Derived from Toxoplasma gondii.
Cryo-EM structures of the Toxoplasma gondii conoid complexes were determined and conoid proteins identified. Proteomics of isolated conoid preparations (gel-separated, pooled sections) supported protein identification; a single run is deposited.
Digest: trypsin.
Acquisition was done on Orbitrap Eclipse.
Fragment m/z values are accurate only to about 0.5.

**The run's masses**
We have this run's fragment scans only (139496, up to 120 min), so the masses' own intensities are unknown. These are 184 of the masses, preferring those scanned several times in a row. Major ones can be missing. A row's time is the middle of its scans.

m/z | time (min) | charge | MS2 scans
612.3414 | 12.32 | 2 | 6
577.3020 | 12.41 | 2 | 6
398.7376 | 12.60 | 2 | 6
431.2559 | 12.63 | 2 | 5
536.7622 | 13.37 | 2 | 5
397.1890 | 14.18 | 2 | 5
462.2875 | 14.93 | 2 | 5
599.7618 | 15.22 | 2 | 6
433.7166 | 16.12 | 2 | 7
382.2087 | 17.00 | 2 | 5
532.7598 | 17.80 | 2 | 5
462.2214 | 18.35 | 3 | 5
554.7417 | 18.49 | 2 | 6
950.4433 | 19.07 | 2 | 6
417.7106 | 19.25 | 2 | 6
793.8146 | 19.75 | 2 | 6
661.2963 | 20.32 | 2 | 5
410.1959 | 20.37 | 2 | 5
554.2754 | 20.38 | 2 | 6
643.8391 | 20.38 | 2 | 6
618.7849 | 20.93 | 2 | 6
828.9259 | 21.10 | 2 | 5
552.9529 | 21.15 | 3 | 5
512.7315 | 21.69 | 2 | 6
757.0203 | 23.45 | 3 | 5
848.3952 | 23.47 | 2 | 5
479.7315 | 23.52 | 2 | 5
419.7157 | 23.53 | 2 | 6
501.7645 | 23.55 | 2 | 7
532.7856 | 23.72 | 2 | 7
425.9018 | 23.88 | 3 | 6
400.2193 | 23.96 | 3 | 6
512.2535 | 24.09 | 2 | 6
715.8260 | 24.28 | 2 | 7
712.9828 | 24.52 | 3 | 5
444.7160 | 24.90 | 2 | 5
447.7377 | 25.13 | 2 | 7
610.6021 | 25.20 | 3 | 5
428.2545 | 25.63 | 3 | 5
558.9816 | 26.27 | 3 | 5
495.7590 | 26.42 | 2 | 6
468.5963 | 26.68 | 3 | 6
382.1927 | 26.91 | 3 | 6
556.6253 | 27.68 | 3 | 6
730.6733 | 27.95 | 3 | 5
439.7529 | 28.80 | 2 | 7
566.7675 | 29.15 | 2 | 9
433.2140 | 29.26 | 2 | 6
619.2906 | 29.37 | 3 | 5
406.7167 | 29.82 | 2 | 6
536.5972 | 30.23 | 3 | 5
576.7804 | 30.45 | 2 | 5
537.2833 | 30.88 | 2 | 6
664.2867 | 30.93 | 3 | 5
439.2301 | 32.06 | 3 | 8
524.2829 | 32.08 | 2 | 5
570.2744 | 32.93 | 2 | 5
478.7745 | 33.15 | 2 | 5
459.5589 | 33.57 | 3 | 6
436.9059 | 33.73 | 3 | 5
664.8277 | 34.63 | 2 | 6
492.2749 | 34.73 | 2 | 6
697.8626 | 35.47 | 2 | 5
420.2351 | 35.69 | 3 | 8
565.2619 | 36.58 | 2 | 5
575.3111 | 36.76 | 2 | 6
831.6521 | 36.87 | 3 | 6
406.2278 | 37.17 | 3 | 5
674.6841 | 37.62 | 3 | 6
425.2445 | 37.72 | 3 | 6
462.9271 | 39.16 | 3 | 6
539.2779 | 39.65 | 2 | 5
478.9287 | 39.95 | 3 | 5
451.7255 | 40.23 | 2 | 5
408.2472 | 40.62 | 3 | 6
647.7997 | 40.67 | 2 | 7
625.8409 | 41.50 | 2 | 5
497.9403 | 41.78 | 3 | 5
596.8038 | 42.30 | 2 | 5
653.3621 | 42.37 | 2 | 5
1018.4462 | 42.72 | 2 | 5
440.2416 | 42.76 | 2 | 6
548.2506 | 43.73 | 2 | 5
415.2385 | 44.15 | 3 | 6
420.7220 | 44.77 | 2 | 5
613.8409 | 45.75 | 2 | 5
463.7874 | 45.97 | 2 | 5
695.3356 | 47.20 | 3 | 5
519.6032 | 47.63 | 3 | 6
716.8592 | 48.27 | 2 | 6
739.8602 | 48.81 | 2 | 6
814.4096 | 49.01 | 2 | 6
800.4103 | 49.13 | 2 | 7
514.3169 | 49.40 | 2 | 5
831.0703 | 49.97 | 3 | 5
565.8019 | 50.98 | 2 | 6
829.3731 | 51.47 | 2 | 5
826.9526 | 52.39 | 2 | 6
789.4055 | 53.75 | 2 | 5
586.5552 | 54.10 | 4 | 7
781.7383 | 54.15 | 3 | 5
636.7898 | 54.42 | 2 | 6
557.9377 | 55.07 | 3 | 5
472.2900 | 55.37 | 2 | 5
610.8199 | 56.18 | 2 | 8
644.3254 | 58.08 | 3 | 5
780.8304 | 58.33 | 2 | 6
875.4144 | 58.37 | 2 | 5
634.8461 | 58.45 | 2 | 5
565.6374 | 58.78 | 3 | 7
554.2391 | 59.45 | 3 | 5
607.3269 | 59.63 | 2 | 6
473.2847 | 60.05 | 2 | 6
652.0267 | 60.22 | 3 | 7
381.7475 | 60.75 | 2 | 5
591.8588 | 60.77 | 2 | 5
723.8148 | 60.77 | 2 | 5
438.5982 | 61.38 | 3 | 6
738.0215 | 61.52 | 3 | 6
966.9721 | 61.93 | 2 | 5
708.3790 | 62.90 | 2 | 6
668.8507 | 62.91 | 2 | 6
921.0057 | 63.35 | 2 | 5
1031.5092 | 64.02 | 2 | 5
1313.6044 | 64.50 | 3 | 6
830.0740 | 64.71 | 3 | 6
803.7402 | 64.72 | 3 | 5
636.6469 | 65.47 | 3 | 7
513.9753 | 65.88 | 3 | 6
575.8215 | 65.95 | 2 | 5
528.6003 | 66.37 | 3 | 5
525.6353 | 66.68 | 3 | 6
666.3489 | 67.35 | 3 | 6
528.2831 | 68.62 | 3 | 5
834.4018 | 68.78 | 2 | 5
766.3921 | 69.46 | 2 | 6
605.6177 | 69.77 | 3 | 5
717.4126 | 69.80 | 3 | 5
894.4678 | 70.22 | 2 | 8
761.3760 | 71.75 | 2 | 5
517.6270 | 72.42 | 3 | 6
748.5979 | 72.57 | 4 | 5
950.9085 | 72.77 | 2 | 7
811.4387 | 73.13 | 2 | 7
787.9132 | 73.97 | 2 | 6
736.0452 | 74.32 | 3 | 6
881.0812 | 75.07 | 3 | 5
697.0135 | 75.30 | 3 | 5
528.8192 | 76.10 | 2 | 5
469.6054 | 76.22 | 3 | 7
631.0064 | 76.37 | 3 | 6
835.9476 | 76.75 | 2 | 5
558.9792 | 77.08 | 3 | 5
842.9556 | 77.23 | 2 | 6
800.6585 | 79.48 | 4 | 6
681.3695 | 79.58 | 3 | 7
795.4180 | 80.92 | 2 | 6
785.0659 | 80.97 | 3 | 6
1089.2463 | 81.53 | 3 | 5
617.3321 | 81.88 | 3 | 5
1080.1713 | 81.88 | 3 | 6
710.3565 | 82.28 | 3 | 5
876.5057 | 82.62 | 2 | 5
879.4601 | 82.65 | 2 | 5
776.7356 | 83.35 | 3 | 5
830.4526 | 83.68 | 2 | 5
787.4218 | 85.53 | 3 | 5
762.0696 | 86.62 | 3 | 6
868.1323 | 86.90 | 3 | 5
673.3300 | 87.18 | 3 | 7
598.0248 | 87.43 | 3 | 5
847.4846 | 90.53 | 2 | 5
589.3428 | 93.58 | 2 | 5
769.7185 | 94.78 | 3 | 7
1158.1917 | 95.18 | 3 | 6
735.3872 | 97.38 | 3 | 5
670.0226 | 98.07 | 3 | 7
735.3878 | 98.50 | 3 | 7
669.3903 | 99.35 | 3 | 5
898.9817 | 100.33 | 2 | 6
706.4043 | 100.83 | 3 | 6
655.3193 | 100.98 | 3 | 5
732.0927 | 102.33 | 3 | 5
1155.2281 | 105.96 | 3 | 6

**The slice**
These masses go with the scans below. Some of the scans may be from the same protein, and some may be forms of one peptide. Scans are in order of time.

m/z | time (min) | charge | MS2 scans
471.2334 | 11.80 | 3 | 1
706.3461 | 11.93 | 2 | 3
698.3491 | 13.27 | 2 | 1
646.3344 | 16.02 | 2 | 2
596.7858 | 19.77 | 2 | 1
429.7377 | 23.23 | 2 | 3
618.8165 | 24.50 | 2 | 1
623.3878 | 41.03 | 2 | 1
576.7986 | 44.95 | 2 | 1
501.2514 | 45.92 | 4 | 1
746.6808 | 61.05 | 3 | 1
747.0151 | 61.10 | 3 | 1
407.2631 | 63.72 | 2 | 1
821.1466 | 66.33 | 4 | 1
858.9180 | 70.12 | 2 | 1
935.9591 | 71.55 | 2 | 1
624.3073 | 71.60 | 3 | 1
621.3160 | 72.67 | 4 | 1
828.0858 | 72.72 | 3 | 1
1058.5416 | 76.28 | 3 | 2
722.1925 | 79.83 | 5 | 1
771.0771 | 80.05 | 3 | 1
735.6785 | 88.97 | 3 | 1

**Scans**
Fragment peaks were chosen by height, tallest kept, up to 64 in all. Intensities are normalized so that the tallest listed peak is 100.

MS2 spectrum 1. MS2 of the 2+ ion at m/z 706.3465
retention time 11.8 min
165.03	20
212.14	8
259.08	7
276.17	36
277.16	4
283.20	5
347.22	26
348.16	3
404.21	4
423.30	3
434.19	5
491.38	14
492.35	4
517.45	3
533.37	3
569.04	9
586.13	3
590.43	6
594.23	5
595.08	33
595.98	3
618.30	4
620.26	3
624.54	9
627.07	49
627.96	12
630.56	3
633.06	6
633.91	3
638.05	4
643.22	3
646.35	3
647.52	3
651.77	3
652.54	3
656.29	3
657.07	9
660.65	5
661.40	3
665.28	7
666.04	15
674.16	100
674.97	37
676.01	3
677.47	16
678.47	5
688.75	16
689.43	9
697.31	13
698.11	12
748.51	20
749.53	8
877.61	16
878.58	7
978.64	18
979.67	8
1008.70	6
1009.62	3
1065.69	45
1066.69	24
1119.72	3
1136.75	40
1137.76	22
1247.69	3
What it could be:
1. M(ox)QASTEASVSTRK, very strong, 99%
Ions assigned: y3 404.21 | y4 491.38 | y5 590.43 | y6 677.47 | y7 748.51 | y8 877.61 | y9 978.64 | y10 1065.69 | y10(2+) 533.37 | y11 1136.75 | y11(2+) 569.04 | y12(2+) 633.06 | b2 276.17 | b3 347.22 | b4 434.19 | y11-NH3 1119.72 | b2-NH3 259.08 | b6-H2O 646.35 | precursor-H2O(2+) 697.31 | y4 13C 492.35 | y6 13C 678.47 | y7 13C 749.53 | y8 13C 878.58 | y9 13C 979.67 | y10 13C 1066.69 | y11 13C 1137.76

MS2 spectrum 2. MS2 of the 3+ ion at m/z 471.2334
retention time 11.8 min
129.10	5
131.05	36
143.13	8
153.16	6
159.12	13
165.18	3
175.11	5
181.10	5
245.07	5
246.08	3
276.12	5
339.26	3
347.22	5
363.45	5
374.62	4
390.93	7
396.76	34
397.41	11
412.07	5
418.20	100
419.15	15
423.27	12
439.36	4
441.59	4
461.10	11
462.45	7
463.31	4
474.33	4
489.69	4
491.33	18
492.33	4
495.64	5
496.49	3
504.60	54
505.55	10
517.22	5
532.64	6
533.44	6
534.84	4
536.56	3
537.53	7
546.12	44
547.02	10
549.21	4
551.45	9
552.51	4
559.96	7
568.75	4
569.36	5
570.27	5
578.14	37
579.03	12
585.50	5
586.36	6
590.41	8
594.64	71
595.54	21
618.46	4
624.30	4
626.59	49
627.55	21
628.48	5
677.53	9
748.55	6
The same neutral mass as scan 1, in a different charge state and at about the same time. The peaks in common include scan 1's b2, b3, y4, y5, y6, y7 and y10(2+).
What it could be:
1. M(ox)QASTEASVSTRK, strong, 90%
Ions assigned: y4 491.33 | y5 590.41 | y6 677.53 | y6(2+) 339.26 | y7 748.55 | y8(2+) 439.36 | y10(2+) 533.44 | b2 276.12 | b3 347.22 | b9(2+) 461.10 | b10(2+) 504.60 | y4 13C 492.33

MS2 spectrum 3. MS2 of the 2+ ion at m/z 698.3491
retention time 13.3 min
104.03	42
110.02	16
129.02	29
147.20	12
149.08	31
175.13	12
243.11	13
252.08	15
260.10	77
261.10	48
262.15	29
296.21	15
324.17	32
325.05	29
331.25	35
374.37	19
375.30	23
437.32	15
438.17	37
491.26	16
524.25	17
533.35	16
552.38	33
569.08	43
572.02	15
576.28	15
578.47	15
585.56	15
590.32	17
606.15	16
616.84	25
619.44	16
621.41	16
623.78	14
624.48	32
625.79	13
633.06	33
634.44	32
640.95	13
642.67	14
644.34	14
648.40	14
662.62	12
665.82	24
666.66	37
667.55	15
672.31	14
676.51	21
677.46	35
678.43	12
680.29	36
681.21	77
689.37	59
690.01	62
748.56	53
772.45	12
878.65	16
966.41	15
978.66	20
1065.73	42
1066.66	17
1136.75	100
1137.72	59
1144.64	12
Compared with scan 2, the neutral mass is about 15.99 Da lighter. Shared peaks include scan 2's y5, y6, y7 and y10(2+). Shifted by that mass: that scan's b2 to 260.10, b3 to 331.25.
What it could be:
1. MQASTEASVSTRK, very strong, 99%
Ions assigned: y1 147.20 | y5 590.32 | y6 677.46 | y7 748.56 | y9 978.66 | y10 1065.73 | y10(2+) 533.35 | y11 1136.75 | y11(2+) 569.08 | y12(2+) 633.06 | b2 260.10 | b3 331.25 | b6 648.40 | b2-NH3 243.11 | y4 or a5 491.26 | precursor-H2O(2+) 689.37 | y6 13C 678.43 | y10 13C 1066.66 | y11 13C 1137.72

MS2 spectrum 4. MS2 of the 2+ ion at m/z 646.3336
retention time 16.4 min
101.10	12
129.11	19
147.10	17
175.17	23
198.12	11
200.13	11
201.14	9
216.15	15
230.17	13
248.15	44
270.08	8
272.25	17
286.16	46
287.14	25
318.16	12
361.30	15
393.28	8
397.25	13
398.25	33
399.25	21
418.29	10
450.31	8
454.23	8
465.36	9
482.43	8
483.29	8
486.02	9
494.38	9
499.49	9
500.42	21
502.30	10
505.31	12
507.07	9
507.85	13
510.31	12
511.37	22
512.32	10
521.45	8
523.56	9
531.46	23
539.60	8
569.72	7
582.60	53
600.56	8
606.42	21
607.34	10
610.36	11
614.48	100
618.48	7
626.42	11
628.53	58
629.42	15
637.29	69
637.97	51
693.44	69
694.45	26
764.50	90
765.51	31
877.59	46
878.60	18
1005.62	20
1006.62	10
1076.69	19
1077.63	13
What it could be:
1. QSAQLASTSGSVR, very strong, 99%
Ions assigned: y1 175.17 | y3 361.30 | y4 418.29 | y5 505.31 | y6 606.42 | y7 693.44 | y8 764.50 | y9 877.59 | y10 1005.62 | y11 1076.69 | y12(2+) 582.60 | b2 216.15 | b2-H2O 198.12 | b4-H2O 397.25 | b4-NH3 398.25 | b5-H2O 510.31 | b5-NH3 511.37 | a1 101.10 | a5 500.42 | precursor-H2O(2+) 637.29 | b5-NH3 13C 512.32 | y6 13C 607.34 | y7 13C 694.45 | y8 13C 765.51 | y9 13C 878.60 | y10 13C 1006.62 | y11 13C 1077.63

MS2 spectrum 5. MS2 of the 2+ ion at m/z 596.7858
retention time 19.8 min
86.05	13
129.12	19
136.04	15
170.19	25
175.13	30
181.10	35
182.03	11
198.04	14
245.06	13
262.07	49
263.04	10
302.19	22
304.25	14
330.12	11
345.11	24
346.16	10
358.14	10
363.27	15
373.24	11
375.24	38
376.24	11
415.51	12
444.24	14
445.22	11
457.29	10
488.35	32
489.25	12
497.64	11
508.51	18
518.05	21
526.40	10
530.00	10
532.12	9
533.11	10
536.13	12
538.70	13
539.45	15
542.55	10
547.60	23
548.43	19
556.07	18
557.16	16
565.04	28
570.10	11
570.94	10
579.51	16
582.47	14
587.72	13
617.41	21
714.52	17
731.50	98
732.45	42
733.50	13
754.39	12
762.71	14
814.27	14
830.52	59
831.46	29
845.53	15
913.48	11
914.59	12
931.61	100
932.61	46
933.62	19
What it could be:
1. NM(ox)TVNEIAER, very strong, 99%
Ions assigned: y1 175.13 | y2 304.25 | y3 375.24 | y4 488.35 | y5 617.41 | y6 731.50 | y7 830.52 | y8 931.61 | b2 262.07 | b3 363.27 | b2-NH3 245.06 | b3-H2O 345.11 | b4-H2O 444.24 | precursor-H2O(2+) 587.72 | L/I immonium 86.05 | y3 13C 376.24 | y4 13C 489.25 | y6 13C 732.45 | y7 13C 831.46 | y8 13C 932.61

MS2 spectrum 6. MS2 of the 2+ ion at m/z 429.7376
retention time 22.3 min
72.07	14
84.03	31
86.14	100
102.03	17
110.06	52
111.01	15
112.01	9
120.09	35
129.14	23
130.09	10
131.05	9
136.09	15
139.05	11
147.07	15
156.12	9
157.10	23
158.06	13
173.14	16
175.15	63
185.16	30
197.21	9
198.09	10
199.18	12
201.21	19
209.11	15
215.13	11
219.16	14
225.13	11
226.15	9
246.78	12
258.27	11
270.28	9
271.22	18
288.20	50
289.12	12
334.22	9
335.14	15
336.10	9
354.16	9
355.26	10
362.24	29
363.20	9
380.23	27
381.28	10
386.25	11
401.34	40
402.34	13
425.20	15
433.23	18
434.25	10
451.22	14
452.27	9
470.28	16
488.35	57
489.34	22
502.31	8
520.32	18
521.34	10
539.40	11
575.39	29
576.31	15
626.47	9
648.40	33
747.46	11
What it could be: no peptide assigned

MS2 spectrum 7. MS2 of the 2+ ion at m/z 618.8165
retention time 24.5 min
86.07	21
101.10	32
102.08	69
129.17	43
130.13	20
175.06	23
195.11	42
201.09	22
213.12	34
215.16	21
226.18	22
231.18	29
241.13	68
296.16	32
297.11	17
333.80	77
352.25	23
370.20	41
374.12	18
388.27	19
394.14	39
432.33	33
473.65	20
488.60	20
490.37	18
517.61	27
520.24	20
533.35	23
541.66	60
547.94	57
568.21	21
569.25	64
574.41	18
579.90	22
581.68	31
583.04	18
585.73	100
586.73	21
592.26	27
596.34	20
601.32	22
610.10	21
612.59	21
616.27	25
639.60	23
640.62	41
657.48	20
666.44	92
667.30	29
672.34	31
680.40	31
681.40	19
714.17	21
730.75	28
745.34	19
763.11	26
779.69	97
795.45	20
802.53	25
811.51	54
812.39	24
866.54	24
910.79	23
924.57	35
What it could be:
1. ELQSVM(ox)TSVAR, strong, 90%
Ions assigned: y1 175.06 | y4 432.33 | y5 533.35 | y6 680.40 | y7 779.69 | y8 866.54 | a1 102.08 | a2 215.16 | precursor-H2O(2+) 610.10 | L/I immonium 86.07

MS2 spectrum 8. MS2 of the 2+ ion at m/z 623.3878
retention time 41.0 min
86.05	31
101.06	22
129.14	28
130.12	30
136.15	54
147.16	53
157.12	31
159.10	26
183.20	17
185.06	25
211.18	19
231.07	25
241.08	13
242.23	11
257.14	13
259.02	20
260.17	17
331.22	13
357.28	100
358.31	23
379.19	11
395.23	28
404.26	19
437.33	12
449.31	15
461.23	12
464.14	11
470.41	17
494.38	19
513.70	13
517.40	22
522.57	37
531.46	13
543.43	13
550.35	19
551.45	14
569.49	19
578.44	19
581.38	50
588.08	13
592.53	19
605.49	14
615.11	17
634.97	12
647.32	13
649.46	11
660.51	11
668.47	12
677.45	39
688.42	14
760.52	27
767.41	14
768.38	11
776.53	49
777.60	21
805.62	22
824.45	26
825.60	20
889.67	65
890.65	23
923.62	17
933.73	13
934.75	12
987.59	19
What it could be:
1. ALQQHVVIPLK, very strong, 99%
Ions assigned: y1 147.16 | y3 357.28 | y4 470.41 | y5 569.49 | y6 668.47 | y7 805.62 | y8 933.73 | y9(2+) 531.46 | y10(2+) 588.08 | b2 185.06 | b5 578.44 | b6 677.45 | b7 776.53 | b8 889.67 | y1-H2O 129.14 | y1-NH3 130.12 | b6-NH3 660.51 | a2 157.12 | a6 649.46 | a5 or b10(2+) 550.35 | L/I immonium 86.05 | y3 13C 358.31 | b7 13C 777.60 | b8 13C 890.65

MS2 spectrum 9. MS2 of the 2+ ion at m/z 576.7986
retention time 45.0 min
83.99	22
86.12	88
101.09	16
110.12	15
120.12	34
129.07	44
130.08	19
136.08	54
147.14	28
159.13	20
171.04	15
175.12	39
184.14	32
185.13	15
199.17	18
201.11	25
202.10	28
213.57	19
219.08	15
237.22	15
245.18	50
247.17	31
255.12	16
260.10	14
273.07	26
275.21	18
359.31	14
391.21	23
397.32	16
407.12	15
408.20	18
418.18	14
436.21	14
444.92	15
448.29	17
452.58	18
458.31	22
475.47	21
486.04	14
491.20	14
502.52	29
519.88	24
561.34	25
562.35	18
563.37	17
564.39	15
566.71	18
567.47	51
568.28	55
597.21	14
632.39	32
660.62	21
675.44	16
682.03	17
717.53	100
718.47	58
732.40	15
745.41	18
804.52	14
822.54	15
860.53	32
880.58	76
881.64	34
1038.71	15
What it could be:
1. GSGAYGVSDVLK, very strong, 99%
Ions assigned: y1 147.14 | y2 260.10 | y3 359.31 | y5 561.34 | y7 717.53 | y8 880.58 | b3 202.10 | b4 273.07 | b5 436.21 | y1-H2O 129.07 | b3-H2O 184.14 | b4-H2O 255.12 | b5-H2O 418.18 | a4 245.18 | a5 408.20 | precursor-H2O(2+) 568.28 | L/I immonium 86.12 | Y immonium 136.08 | y7 13C 718.47 | y8 13C 881.64

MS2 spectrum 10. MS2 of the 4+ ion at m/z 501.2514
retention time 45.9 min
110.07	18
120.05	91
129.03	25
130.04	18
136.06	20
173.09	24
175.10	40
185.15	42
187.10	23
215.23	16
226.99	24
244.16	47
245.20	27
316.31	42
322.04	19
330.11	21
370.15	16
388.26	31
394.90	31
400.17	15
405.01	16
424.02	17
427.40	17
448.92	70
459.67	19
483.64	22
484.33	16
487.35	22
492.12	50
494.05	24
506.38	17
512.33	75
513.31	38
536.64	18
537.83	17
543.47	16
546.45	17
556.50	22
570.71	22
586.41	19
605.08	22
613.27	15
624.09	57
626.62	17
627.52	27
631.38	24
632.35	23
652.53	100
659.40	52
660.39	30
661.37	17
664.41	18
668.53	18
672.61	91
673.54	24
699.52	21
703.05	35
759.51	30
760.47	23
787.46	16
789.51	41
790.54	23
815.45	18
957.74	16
What it could be:
1. NRPSGFPC(cam)EDESLRLPK, very strong, 99%
Ions assigned: y2 244.16 | y5 626.62 | y8 957.74 | y10(2+) 624.09 | y11(2+) 672.61 | y11(3+) 448.92 | b2(2+) 136.06 | b5 512.33 | b6 659.40 | b6(2+) 330.11 | y1-H2O 129.03 | a5 484.33 | a6 631.38 | F immonium 120.05

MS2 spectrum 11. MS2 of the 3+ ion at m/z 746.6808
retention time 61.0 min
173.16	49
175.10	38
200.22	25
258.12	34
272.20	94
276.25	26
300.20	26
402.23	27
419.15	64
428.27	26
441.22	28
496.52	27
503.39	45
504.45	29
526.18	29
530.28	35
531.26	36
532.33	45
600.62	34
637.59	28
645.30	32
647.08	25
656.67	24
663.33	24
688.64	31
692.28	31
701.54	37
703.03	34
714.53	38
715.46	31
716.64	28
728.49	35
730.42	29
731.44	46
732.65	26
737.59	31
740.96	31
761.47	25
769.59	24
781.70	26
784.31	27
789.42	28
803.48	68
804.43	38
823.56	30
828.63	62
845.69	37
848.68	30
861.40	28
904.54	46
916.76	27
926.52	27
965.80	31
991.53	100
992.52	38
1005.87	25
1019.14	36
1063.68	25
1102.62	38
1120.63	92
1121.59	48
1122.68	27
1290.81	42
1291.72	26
What it could be:
1. QM(ox)C(cam)LLSAQGLESTGTDAHFR, very strong, 99%
Ions assigned: y1 175.10 | y4 530.28 | y5 645.30 | y7 803.48 | y8 904.54 | y9 991.53 | y9(2+) 496.52 | y10 1120.63 | y12 1290.81 | y16(2+) 845.69 | b2 276.25 | b3-NH3 419.15 | b4-H2O 531.26 | b6-H2O 731.44 | precursor-H2O(3+) 740.96 | y7 13C 804.43 | y9 13C 992.52 | y10 13C 1121.59 | y12 13C 1291.72

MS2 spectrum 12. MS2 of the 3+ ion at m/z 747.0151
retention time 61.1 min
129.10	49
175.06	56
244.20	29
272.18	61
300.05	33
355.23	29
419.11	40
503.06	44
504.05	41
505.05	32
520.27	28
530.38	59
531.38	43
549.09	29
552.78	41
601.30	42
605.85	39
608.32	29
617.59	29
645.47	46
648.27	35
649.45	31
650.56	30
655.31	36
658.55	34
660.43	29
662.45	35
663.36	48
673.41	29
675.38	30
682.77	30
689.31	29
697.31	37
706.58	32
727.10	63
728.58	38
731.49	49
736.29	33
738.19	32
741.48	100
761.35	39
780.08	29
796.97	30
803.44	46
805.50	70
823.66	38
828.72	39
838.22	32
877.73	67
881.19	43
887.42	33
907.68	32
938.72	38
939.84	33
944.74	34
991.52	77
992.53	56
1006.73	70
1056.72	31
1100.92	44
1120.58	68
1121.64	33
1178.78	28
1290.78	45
What it could be:
1. QM(ox)C(cam)LLSAQGLESTGTDAHFR via the M+1 peak, very strong, 99%
Ions assigned: y1 175.06 | y4 530.38 | y5 645.47 | y7 803.44 | y9 991.52 | y10 1120.58 | y11(2+) 617.59 | y12 1290.78 | y18(3+) 655.31 | b5 662.45 | y11-H2O(2+) 608.32 | y15-H2O(2+) 780.08 | y9 13C 992.53 | y10 13C 1121.64

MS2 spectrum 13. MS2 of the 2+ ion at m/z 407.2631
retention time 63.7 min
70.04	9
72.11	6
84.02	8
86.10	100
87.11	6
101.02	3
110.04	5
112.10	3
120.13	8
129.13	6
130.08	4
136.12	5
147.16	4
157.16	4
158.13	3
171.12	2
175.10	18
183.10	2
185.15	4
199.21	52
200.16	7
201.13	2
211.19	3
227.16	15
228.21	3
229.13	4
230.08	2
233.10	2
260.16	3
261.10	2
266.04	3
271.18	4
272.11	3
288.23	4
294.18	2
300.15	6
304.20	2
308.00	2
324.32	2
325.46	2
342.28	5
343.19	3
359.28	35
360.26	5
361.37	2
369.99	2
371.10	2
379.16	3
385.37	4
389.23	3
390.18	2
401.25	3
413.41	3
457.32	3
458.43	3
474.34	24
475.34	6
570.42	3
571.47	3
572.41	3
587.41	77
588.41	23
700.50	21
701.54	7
What it could be: unidentified

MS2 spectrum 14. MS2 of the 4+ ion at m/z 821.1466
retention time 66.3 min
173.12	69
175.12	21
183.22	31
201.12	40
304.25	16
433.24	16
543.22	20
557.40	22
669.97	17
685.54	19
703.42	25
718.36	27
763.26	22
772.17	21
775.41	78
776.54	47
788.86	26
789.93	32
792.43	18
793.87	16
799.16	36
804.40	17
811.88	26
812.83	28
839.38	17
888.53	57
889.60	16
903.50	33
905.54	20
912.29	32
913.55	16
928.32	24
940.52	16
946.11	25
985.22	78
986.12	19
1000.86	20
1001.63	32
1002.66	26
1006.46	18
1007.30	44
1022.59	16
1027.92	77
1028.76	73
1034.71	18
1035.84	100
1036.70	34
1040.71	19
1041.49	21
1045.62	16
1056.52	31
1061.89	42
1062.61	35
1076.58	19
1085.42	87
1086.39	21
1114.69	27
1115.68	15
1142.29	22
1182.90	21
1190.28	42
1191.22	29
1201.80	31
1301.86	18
What it could be:
1. VTSLM(ox)HAM(ox)PIVTNEEEEHSLLLGGEVEER, very strong, 99%
Ions assigned: y1 175.12 | y2 304.25 | y3 433.24 | y6 718.36 | y7 775.41 | y8 888.53 | y9 1001.63 | y10 1114.69 | y11 1201.80 | y12(2+) 669.97 | y14(2+) 799.16 | y16(2+) 928.32 | y17(2+) 985.22 | y18(2+) 1035.84 | y19(2+) 1085.42 | y21(2+) 1190.28 | y21(3+) 793.87 | y24(3+) 912.29 | y27(3+) 1027.92 | y28(3+) 1061.89 | b2 201.12 | b6 685.54 | b8 903.50 | b10(2+) 557.40 | b2-H2O 183.22 | a2 173.12 | y7 13C 776.54 | y8 13C 889.60 | y9 13C 1002.66 | y10 13C 1115.68

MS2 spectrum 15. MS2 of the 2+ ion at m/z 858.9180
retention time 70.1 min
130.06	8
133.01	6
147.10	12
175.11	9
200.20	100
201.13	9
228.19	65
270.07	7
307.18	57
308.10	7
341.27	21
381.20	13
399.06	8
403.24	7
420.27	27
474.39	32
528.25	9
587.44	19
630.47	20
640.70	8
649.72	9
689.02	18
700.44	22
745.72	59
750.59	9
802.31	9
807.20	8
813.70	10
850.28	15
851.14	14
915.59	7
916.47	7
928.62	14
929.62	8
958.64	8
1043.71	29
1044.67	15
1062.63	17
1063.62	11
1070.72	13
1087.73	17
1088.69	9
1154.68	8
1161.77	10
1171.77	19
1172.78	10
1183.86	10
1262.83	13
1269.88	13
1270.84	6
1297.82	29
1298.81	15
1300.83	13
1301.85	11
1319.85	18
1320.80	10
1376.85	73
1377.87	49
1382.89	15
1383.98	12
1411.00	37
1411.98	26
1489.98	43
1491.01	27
What it could be:
1. EGTEEQDDILIAVER, very strong, 99%
Ions assigned: y1 175.11 | y3 403.24 | y4 474.39 | y5 587.44 | y6 700.44 | y7 813.70 | y8 928.62 | y9 1043.71 | y10 1171.77 | y11 1300.83 | y10-NH3 1154.68 | b3-H2O 270.07 | b5-H2O 528.25 | precursor-H2O(2+) 850.28 | y8 13C 929.62 | y9 13C 1044.67 | y10 13C 1172.78 | y11 13C 1301.85

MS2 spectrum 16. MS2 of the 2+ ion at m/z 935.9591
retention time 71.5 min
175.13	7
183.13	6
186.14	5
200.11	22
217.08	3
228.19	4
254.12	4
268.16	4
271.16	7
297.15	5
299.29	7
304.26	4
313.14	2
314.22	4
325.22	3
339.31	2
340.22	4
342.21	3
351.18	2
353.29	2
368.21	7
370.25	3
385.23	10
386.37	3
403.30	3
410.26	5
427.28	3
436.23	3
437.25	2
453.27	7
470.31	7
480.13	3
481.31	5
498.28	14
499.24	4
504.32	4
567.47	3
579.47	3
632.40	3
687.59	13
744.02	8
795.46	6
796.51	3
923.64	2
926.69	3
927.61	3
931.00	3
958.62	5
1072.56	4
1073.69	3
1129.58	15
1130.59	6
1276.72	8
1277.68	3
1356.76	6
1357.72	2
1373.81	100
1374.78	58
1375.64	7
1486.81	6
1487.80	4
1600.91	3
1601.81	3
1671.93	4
What it could be:
1. AQANLPFGNYYQTVER, very strong, 99%
Ions assigned: y1 175.13 | y2 304.26 | y3 403.30 | y4 504.32 | y5 632.40 | y6 795.46 | y7 958.62 | y8 1072.56 | y9 1129.58 | y10 1276.72 | y11 1373.81 | y11(2+) 687.59 | y12 1486.81 | y12(2+) 744.02 | y13 1600.91 | y14 1671.93 | b2 200.11 | b3 271.16 | b4 385.23 | b5 498.28 | y11-NH3 1356.76 | b2-NH3 183.13 | b3-NH3 254.12 | b4-NH3 368.21 | b5-NH3 481.31 | a5 470.31 | a6 567.47 | b4 13C 386.37 | b5 13C 499.24 | y6 13C 796.51 | y8 13C 1073.69 | y9 13C 1130.59 | y10 13C 1277.68 | y11-NH3 13C 1357.72 | y11 13C 1374.78 | y12 13C 1487.80 | y13 13C 1601.81

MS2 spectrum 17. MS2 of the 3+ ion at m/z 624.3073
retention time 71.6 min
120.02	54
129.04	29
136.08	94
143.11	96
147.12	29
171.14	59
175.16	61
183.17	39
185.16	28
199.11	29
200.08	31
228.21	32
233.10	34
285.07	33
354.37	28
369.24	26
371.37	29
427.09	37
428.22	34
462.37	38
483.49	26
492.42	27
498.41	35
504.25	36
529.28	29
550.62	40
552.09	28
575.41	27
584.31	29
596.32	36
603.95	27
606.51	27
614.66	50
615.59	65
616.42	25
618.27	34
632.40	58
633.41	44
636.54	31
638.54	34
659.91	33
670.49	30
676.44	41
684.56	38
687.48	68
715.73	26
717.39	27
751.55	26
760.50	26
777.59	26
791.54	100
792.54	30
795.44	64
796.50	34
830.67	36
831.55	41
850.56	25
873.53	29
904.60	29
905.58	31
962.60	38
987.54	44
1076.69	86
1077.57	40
Same neutral mass as scan 16, in a different charge state and at about the same time. The peaks in common include that scan's b2, b5, y1, y4, y5, y6 and y11(2+).
What it could be:
1. AQANLPFGNYYQTVER, strong, 90%
Ions assigned: y1 175.16 | y4 504.25 | y5 632.40 | y6 795.44 | y11(2+) 687.48 | b2 200.08 | b5 498.41 | b12(2+) 684.56 | F immonium 120.02 | Y immonium 136.08 | y6 13C 796.50

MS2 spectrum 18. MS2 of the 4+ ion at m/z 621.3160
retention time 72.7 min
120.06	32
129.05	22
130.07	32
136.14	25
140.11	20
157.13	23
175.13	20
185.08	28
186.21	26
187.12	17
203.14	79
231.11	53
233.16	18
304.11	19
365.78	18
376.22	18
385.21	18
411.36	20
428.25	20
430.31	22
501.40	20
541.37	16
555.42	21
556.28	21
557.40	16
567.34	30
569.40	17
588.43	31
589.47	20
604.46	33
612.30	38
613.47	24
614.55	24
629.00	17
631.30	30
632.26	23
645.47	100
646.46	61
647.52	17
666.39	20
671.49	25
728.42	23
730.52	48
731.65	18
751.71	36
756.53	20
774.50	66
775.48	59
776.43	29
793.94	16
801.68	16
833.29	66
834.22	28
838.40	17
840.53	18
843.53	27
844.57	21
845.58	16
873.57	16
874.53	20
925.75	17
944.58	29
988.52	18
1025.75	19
What it could be:
1. TESDTVGKPLLGGPWTLVDM(ox)HGR, very strong, 99%
Ions assigned: y1 175.13 | y5 631.30 | y6 730.52 | y6(2+) 365.78 | y7 843.53 | y8 944.58 | y12(2+) 671.49 | y15(2+) 833.29 | y17(2+) 925.75 | y19(2+) 1025.75 | y21(3+) 751.71 | b2 231.11 | y1-H2O 157.13 | a2 203.14 | y6 13C 731.65

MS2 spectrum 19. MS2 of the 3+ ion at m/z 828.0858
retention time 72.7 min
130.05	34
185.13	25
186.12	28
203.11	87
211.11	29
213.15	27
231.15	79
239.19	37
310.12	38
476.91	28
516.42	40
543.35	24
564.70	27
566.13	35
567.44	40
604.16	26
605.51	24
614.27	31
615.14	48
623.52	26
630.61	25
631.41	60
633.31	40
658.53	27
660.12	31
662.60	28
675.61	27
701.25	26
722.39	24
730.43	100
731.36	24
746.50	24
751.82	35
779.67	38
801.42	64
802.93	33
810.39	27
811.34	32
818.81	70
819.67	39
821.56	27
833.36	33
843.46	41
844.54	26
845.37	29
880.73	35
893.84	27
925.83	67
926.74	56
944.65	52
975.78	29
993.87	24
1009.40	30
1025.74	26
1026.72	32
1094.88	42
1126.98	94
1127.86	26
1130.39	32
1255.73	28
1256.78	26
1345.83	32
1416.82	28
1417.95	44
Same neutral mass as scan 18, at another charge and at about the same time. Recurring here: that scan's y5, y6, y7, y8, y15(2+), y17(2+), y19(2+) and y21(3+).
What it could be:
1. TESDTVGKPLLGGPWTLVDM(ox)HGR, very strong, 99%
Ions assigned: y3(2+) 185.13 | y4 516.42 | y5 631.41 | y6 730.43 | y7 843.46 | y8 944.65 | y9 1130.39 | y9(2+) 566.13 | y15(2+) 833.36 | y17(2+) 925.83 | y19(2+) 1025.74 | y21(2+) 1126.98 | y21(3+) 751.82 | b2 231.15 | b6 633.31 | b13 1255.73 | b2-H2O 213.15 | a2 203.11 | y6 13C 731.36 | y7 13C 844.54 | b13 13C 1256.78

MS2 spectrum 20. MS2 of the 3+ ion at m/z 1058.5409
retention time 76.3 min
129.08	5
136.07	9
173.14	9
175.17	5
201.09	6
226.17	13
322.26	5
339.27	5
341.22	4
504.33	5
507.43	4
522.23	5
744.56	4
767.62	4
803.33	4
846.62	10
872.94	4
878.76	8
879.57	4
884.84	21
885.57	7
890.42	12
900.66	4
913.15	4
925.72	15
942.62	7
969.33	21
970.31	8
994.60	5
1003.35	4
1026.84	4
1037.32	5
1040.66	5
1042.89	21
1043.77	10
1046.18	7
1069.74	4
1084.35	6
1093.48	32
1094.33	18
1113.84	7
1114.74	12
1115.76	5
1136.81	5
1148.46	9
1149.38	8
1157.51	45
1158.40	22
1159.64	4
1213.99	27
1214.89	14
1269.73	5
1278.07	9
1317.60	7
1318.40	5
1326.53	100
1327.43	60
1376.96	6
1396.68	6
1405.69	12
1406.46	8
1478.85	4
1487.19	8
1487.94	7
What it could be: unknown

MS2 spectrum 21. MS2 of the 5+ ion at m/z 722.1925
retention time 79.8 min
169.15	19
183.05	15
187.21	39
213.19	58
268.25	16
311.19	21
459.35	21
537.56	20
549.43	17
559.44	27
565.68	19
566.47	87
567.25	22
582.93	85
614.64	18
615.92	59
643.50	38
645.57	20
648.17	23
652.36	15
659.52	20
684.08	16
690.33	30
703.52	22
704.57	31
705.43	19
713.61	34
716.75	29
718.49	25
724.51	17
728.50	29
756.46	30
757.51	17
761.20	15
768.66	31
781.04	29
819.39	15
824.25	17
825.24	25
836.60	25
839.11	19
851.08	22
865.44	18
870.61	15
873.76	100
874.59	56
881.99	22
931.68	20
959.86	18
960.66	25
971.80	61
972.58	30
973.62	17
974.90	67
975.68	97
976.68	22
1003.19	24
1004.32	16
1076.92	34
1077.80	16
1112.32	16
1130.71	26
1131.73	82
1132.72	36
What it could be:
1. LSHGTPPGLGLSPAVAPLPVPQGVDVHANFLHQQR, strong, 90%
Ions assigned: y17(2+) 971.80 | y17(3+) 648.17 | y19(2+) 1076.92 | y20(2+) 1112.32 | b7 690.33 | b10(2+) 459.35 | b12(2+) 559.44 | b14(2+) 643.50 | b16(2+) 728.50 | b19(2+) 881.99 | b20(2+) 931.68 | b2-H2O 183.05

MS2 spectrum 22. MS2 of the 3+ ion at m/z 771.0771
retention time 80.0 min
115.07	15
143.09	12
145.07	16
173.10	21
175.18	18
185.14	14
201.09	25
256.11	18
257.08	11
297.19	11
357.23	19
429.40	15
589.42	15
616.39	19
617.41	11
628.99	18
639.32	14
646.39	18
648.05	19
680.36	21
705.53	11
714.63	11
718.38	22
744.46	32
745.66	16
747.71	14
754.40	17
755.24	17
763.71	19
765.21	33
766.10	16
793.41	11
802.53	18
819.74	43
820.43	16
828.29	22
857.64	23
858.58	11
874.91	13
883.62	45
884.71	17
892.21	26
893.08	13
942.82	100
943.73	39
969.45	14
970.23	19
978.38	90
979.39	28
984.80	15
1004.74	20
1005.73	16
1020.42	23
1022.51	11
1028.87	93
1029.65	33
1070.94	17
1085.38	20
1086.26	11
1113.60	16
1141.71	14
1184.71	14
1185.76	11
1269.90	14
What it could be:
1. AALTATQQQEQHFLQAVSALR, very strong, 99%
Ions assigned: y1 175.18 | y6 616.39 | y7 744.46 | y8 857.64 | y9 1004.74 | y10 1141.71 | y14(2+) 828.29 | y15(2+) 892.21 | y16(2+) 942.82 | y16(3+) 628.99 | y17(2+) 978.38 | y18(2+) 1028.87 | y19(2+) 1085.38 | y20(3+) 747.71 | b2 143.09 | b3 256.11 | b4 357.23 | b7-H2O 639.32 | a2 115.07 | precursor-H2O(3+) 765.21 | y8 13C 858.58

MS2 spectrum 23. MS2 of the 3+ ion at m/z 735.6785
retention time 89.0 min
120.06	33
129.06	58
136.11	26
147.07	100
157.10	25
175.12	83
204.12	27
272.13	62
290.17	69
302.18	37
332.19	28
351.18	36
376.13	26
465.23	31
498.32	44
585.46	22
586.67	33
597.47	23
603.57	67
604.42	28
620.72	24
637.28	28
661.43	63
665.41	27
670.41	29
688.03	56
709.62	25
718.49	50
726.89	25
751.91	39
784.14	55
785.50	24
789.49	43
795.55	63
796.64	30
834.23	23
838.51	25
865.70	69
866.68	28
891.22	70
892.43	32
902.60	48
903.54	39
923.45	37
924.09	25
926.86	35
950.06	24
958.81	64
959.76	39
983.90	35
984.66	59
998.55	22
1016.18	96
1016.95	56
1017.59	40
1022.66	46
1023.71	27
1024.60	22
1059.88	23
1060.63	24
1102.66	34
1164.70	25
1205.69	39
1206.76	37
What it could be:
1. SSDADYLVDHSIIQYFM(ox)GK, very strong, 99%
Ions assigned: y2 204.12 | y3 351.18 | y4 498.32 | y5 661.43 | y6 789.49 | y7 902.60 | y9 1102.66 | y10(2+) 620.72 | y13(2+) 784.14 | y14(2+) 865.70 | y16(2+) 958.81 | y17(2+) 1016.18 | y18(2+) 1059.88 | b2 175.12 | b3 290.17 | y8-NH3 998.55 | b2-H2O 157.10 | y1 or a2 147.07 | F immonium 120.06 | Y immonium 136.11

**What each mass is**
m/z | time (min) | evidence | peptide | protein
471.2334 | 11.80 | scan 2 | M(ox)QASTEASVSTRK | Transmembrane protein (A0A125YZ88)
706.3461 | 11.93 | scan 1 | M(ox)QASTEASVSTRK | Transmembrane protein (A0A125YZ88)
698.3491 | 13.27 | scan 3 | MQASTEASVSTRK | Transmembrane protein (A0A125YZ88)
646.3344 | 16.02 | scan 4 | QSAQLASTSGSVR | RRM domain-containing protein (A0A125YXM8)
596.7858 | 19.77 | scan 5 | NM(ox)TVNEIAER | SCO1/SenC protein (S8F0Q8)
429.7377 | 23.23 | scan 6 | not assigned | -
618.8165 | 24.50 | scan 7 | ELQSVM(ox)TSVAR | Pumilio-family RNA binding repeat-containing protein (S8F7J5)
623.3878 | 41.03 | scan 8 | ALQQHVVIPLK | Transmembrane protein (A0A125YZ88)
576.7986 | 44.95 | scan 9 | GSGAYGVSDVLK | RRM domain-containing protein (A0A125YXM8)
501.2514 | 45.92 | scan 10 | NRPSGFPC(cam)EDESLRLPK | Pumilio-family RNA binding repeat-containing protein (S8F7J5)
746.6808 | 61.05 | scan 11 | QM(ox)C(cam)LLSAQGLESTGTDAHFR | Pumilio-family RNA binding repeat-containing protein (S8F7J5)
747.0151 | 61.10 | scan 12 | QM(ox)C(cam)LLSAQGLESTGTDAHFR via the M+1 peak | Pumilio-family RNA binding repeat-containing protein (S8F7J5)
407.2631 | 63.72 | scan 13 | not assigned | -
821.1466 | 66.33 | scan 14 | VTSLM(ox)HAM(ox)PIVTNEEEEHSLLLGGEVEER | Cleft lip and palate transmembrane protein 1 (Clptm1) protein (S8GDU1)
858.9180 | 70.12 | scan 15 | EGTEEQDDILIAVER | Cleft lip and palate transmembrane protein 1 (Clptm1) protein (S8GDU1)
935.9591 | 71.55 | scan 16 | AQANLPFGNYYQTVER | Pumilio-family RNA binding repeat-containing protein (S8F7J5)
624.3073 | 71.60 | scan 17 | AQANLPFGNYYQTVER | Pumilio-family RNA binding repeat-containing protein (S8F7J5)
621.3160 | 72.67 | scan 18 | TESDTVGKPLLGGPWTLVDM(ox)HGR | SCO1/SenC protein (S8F0Q8)
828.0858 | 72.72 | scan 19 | TESDTVGKPLLGGPWTLVDM(ox)HGR | SCO1/SenC protein (S8F0Q8)
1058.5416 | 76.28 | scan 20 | not assigned | -
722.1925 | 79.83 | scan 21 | LSHGTPPGLGLSPAVAPLPVPQGVDVHANFLHQQR | Pumilio-family RNA binding repeat-containing protein (S8F7J5)
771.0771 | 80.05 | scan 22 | AALTATQQQEQHFLQAVSALR | Pumilio-family RNA binding repeat-containing protein (S8F7J5)
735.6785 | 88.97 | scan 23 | SSDADYLVDHSIIQYFM(ox)GK | SCO1/SenC protein (S8F0Q8)

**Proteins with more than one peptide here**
- Scans 1, 2, 3 and 8: 2 peptides of Transmembrane protein (TGME49_216180, A0A125YZ88). These scans cover residues 113-123 and 133-145 of its 147 residues.
- Scans 4 and 9: 2 peptides of RRM domain-containing protein (TGME49_208350, A0A125YXM8). These scans cover residues 116-128 and 296-307 of its 369 residues.
- Scans 5, 18, 19 and 23: 3 peptides of SCO1/SenC protein (TGME49_257440, S8F0Q8). These scans cover residues 364-386, 488-506 and 517-526 of its 543 residues.
- Scans 7, 10, 11, 12, 16, 17, 21 and 22: 6 peptides of Pumilio-family RNA binding repeat-containing protein (TGME49_260600, S8F7J5). These scans cover residues 553-569, 644-664, 937-971, 1014-1049 and 1604-1614 of its 1676 residues.
- Scans 14 and 15: 2 peptides of Cleft lip and palate transmembrane protein 1 (Clptm1) protein (TGME49_205240, S8GDU1). These scans cover residues 185-199 and 320-348 of its 794 residues.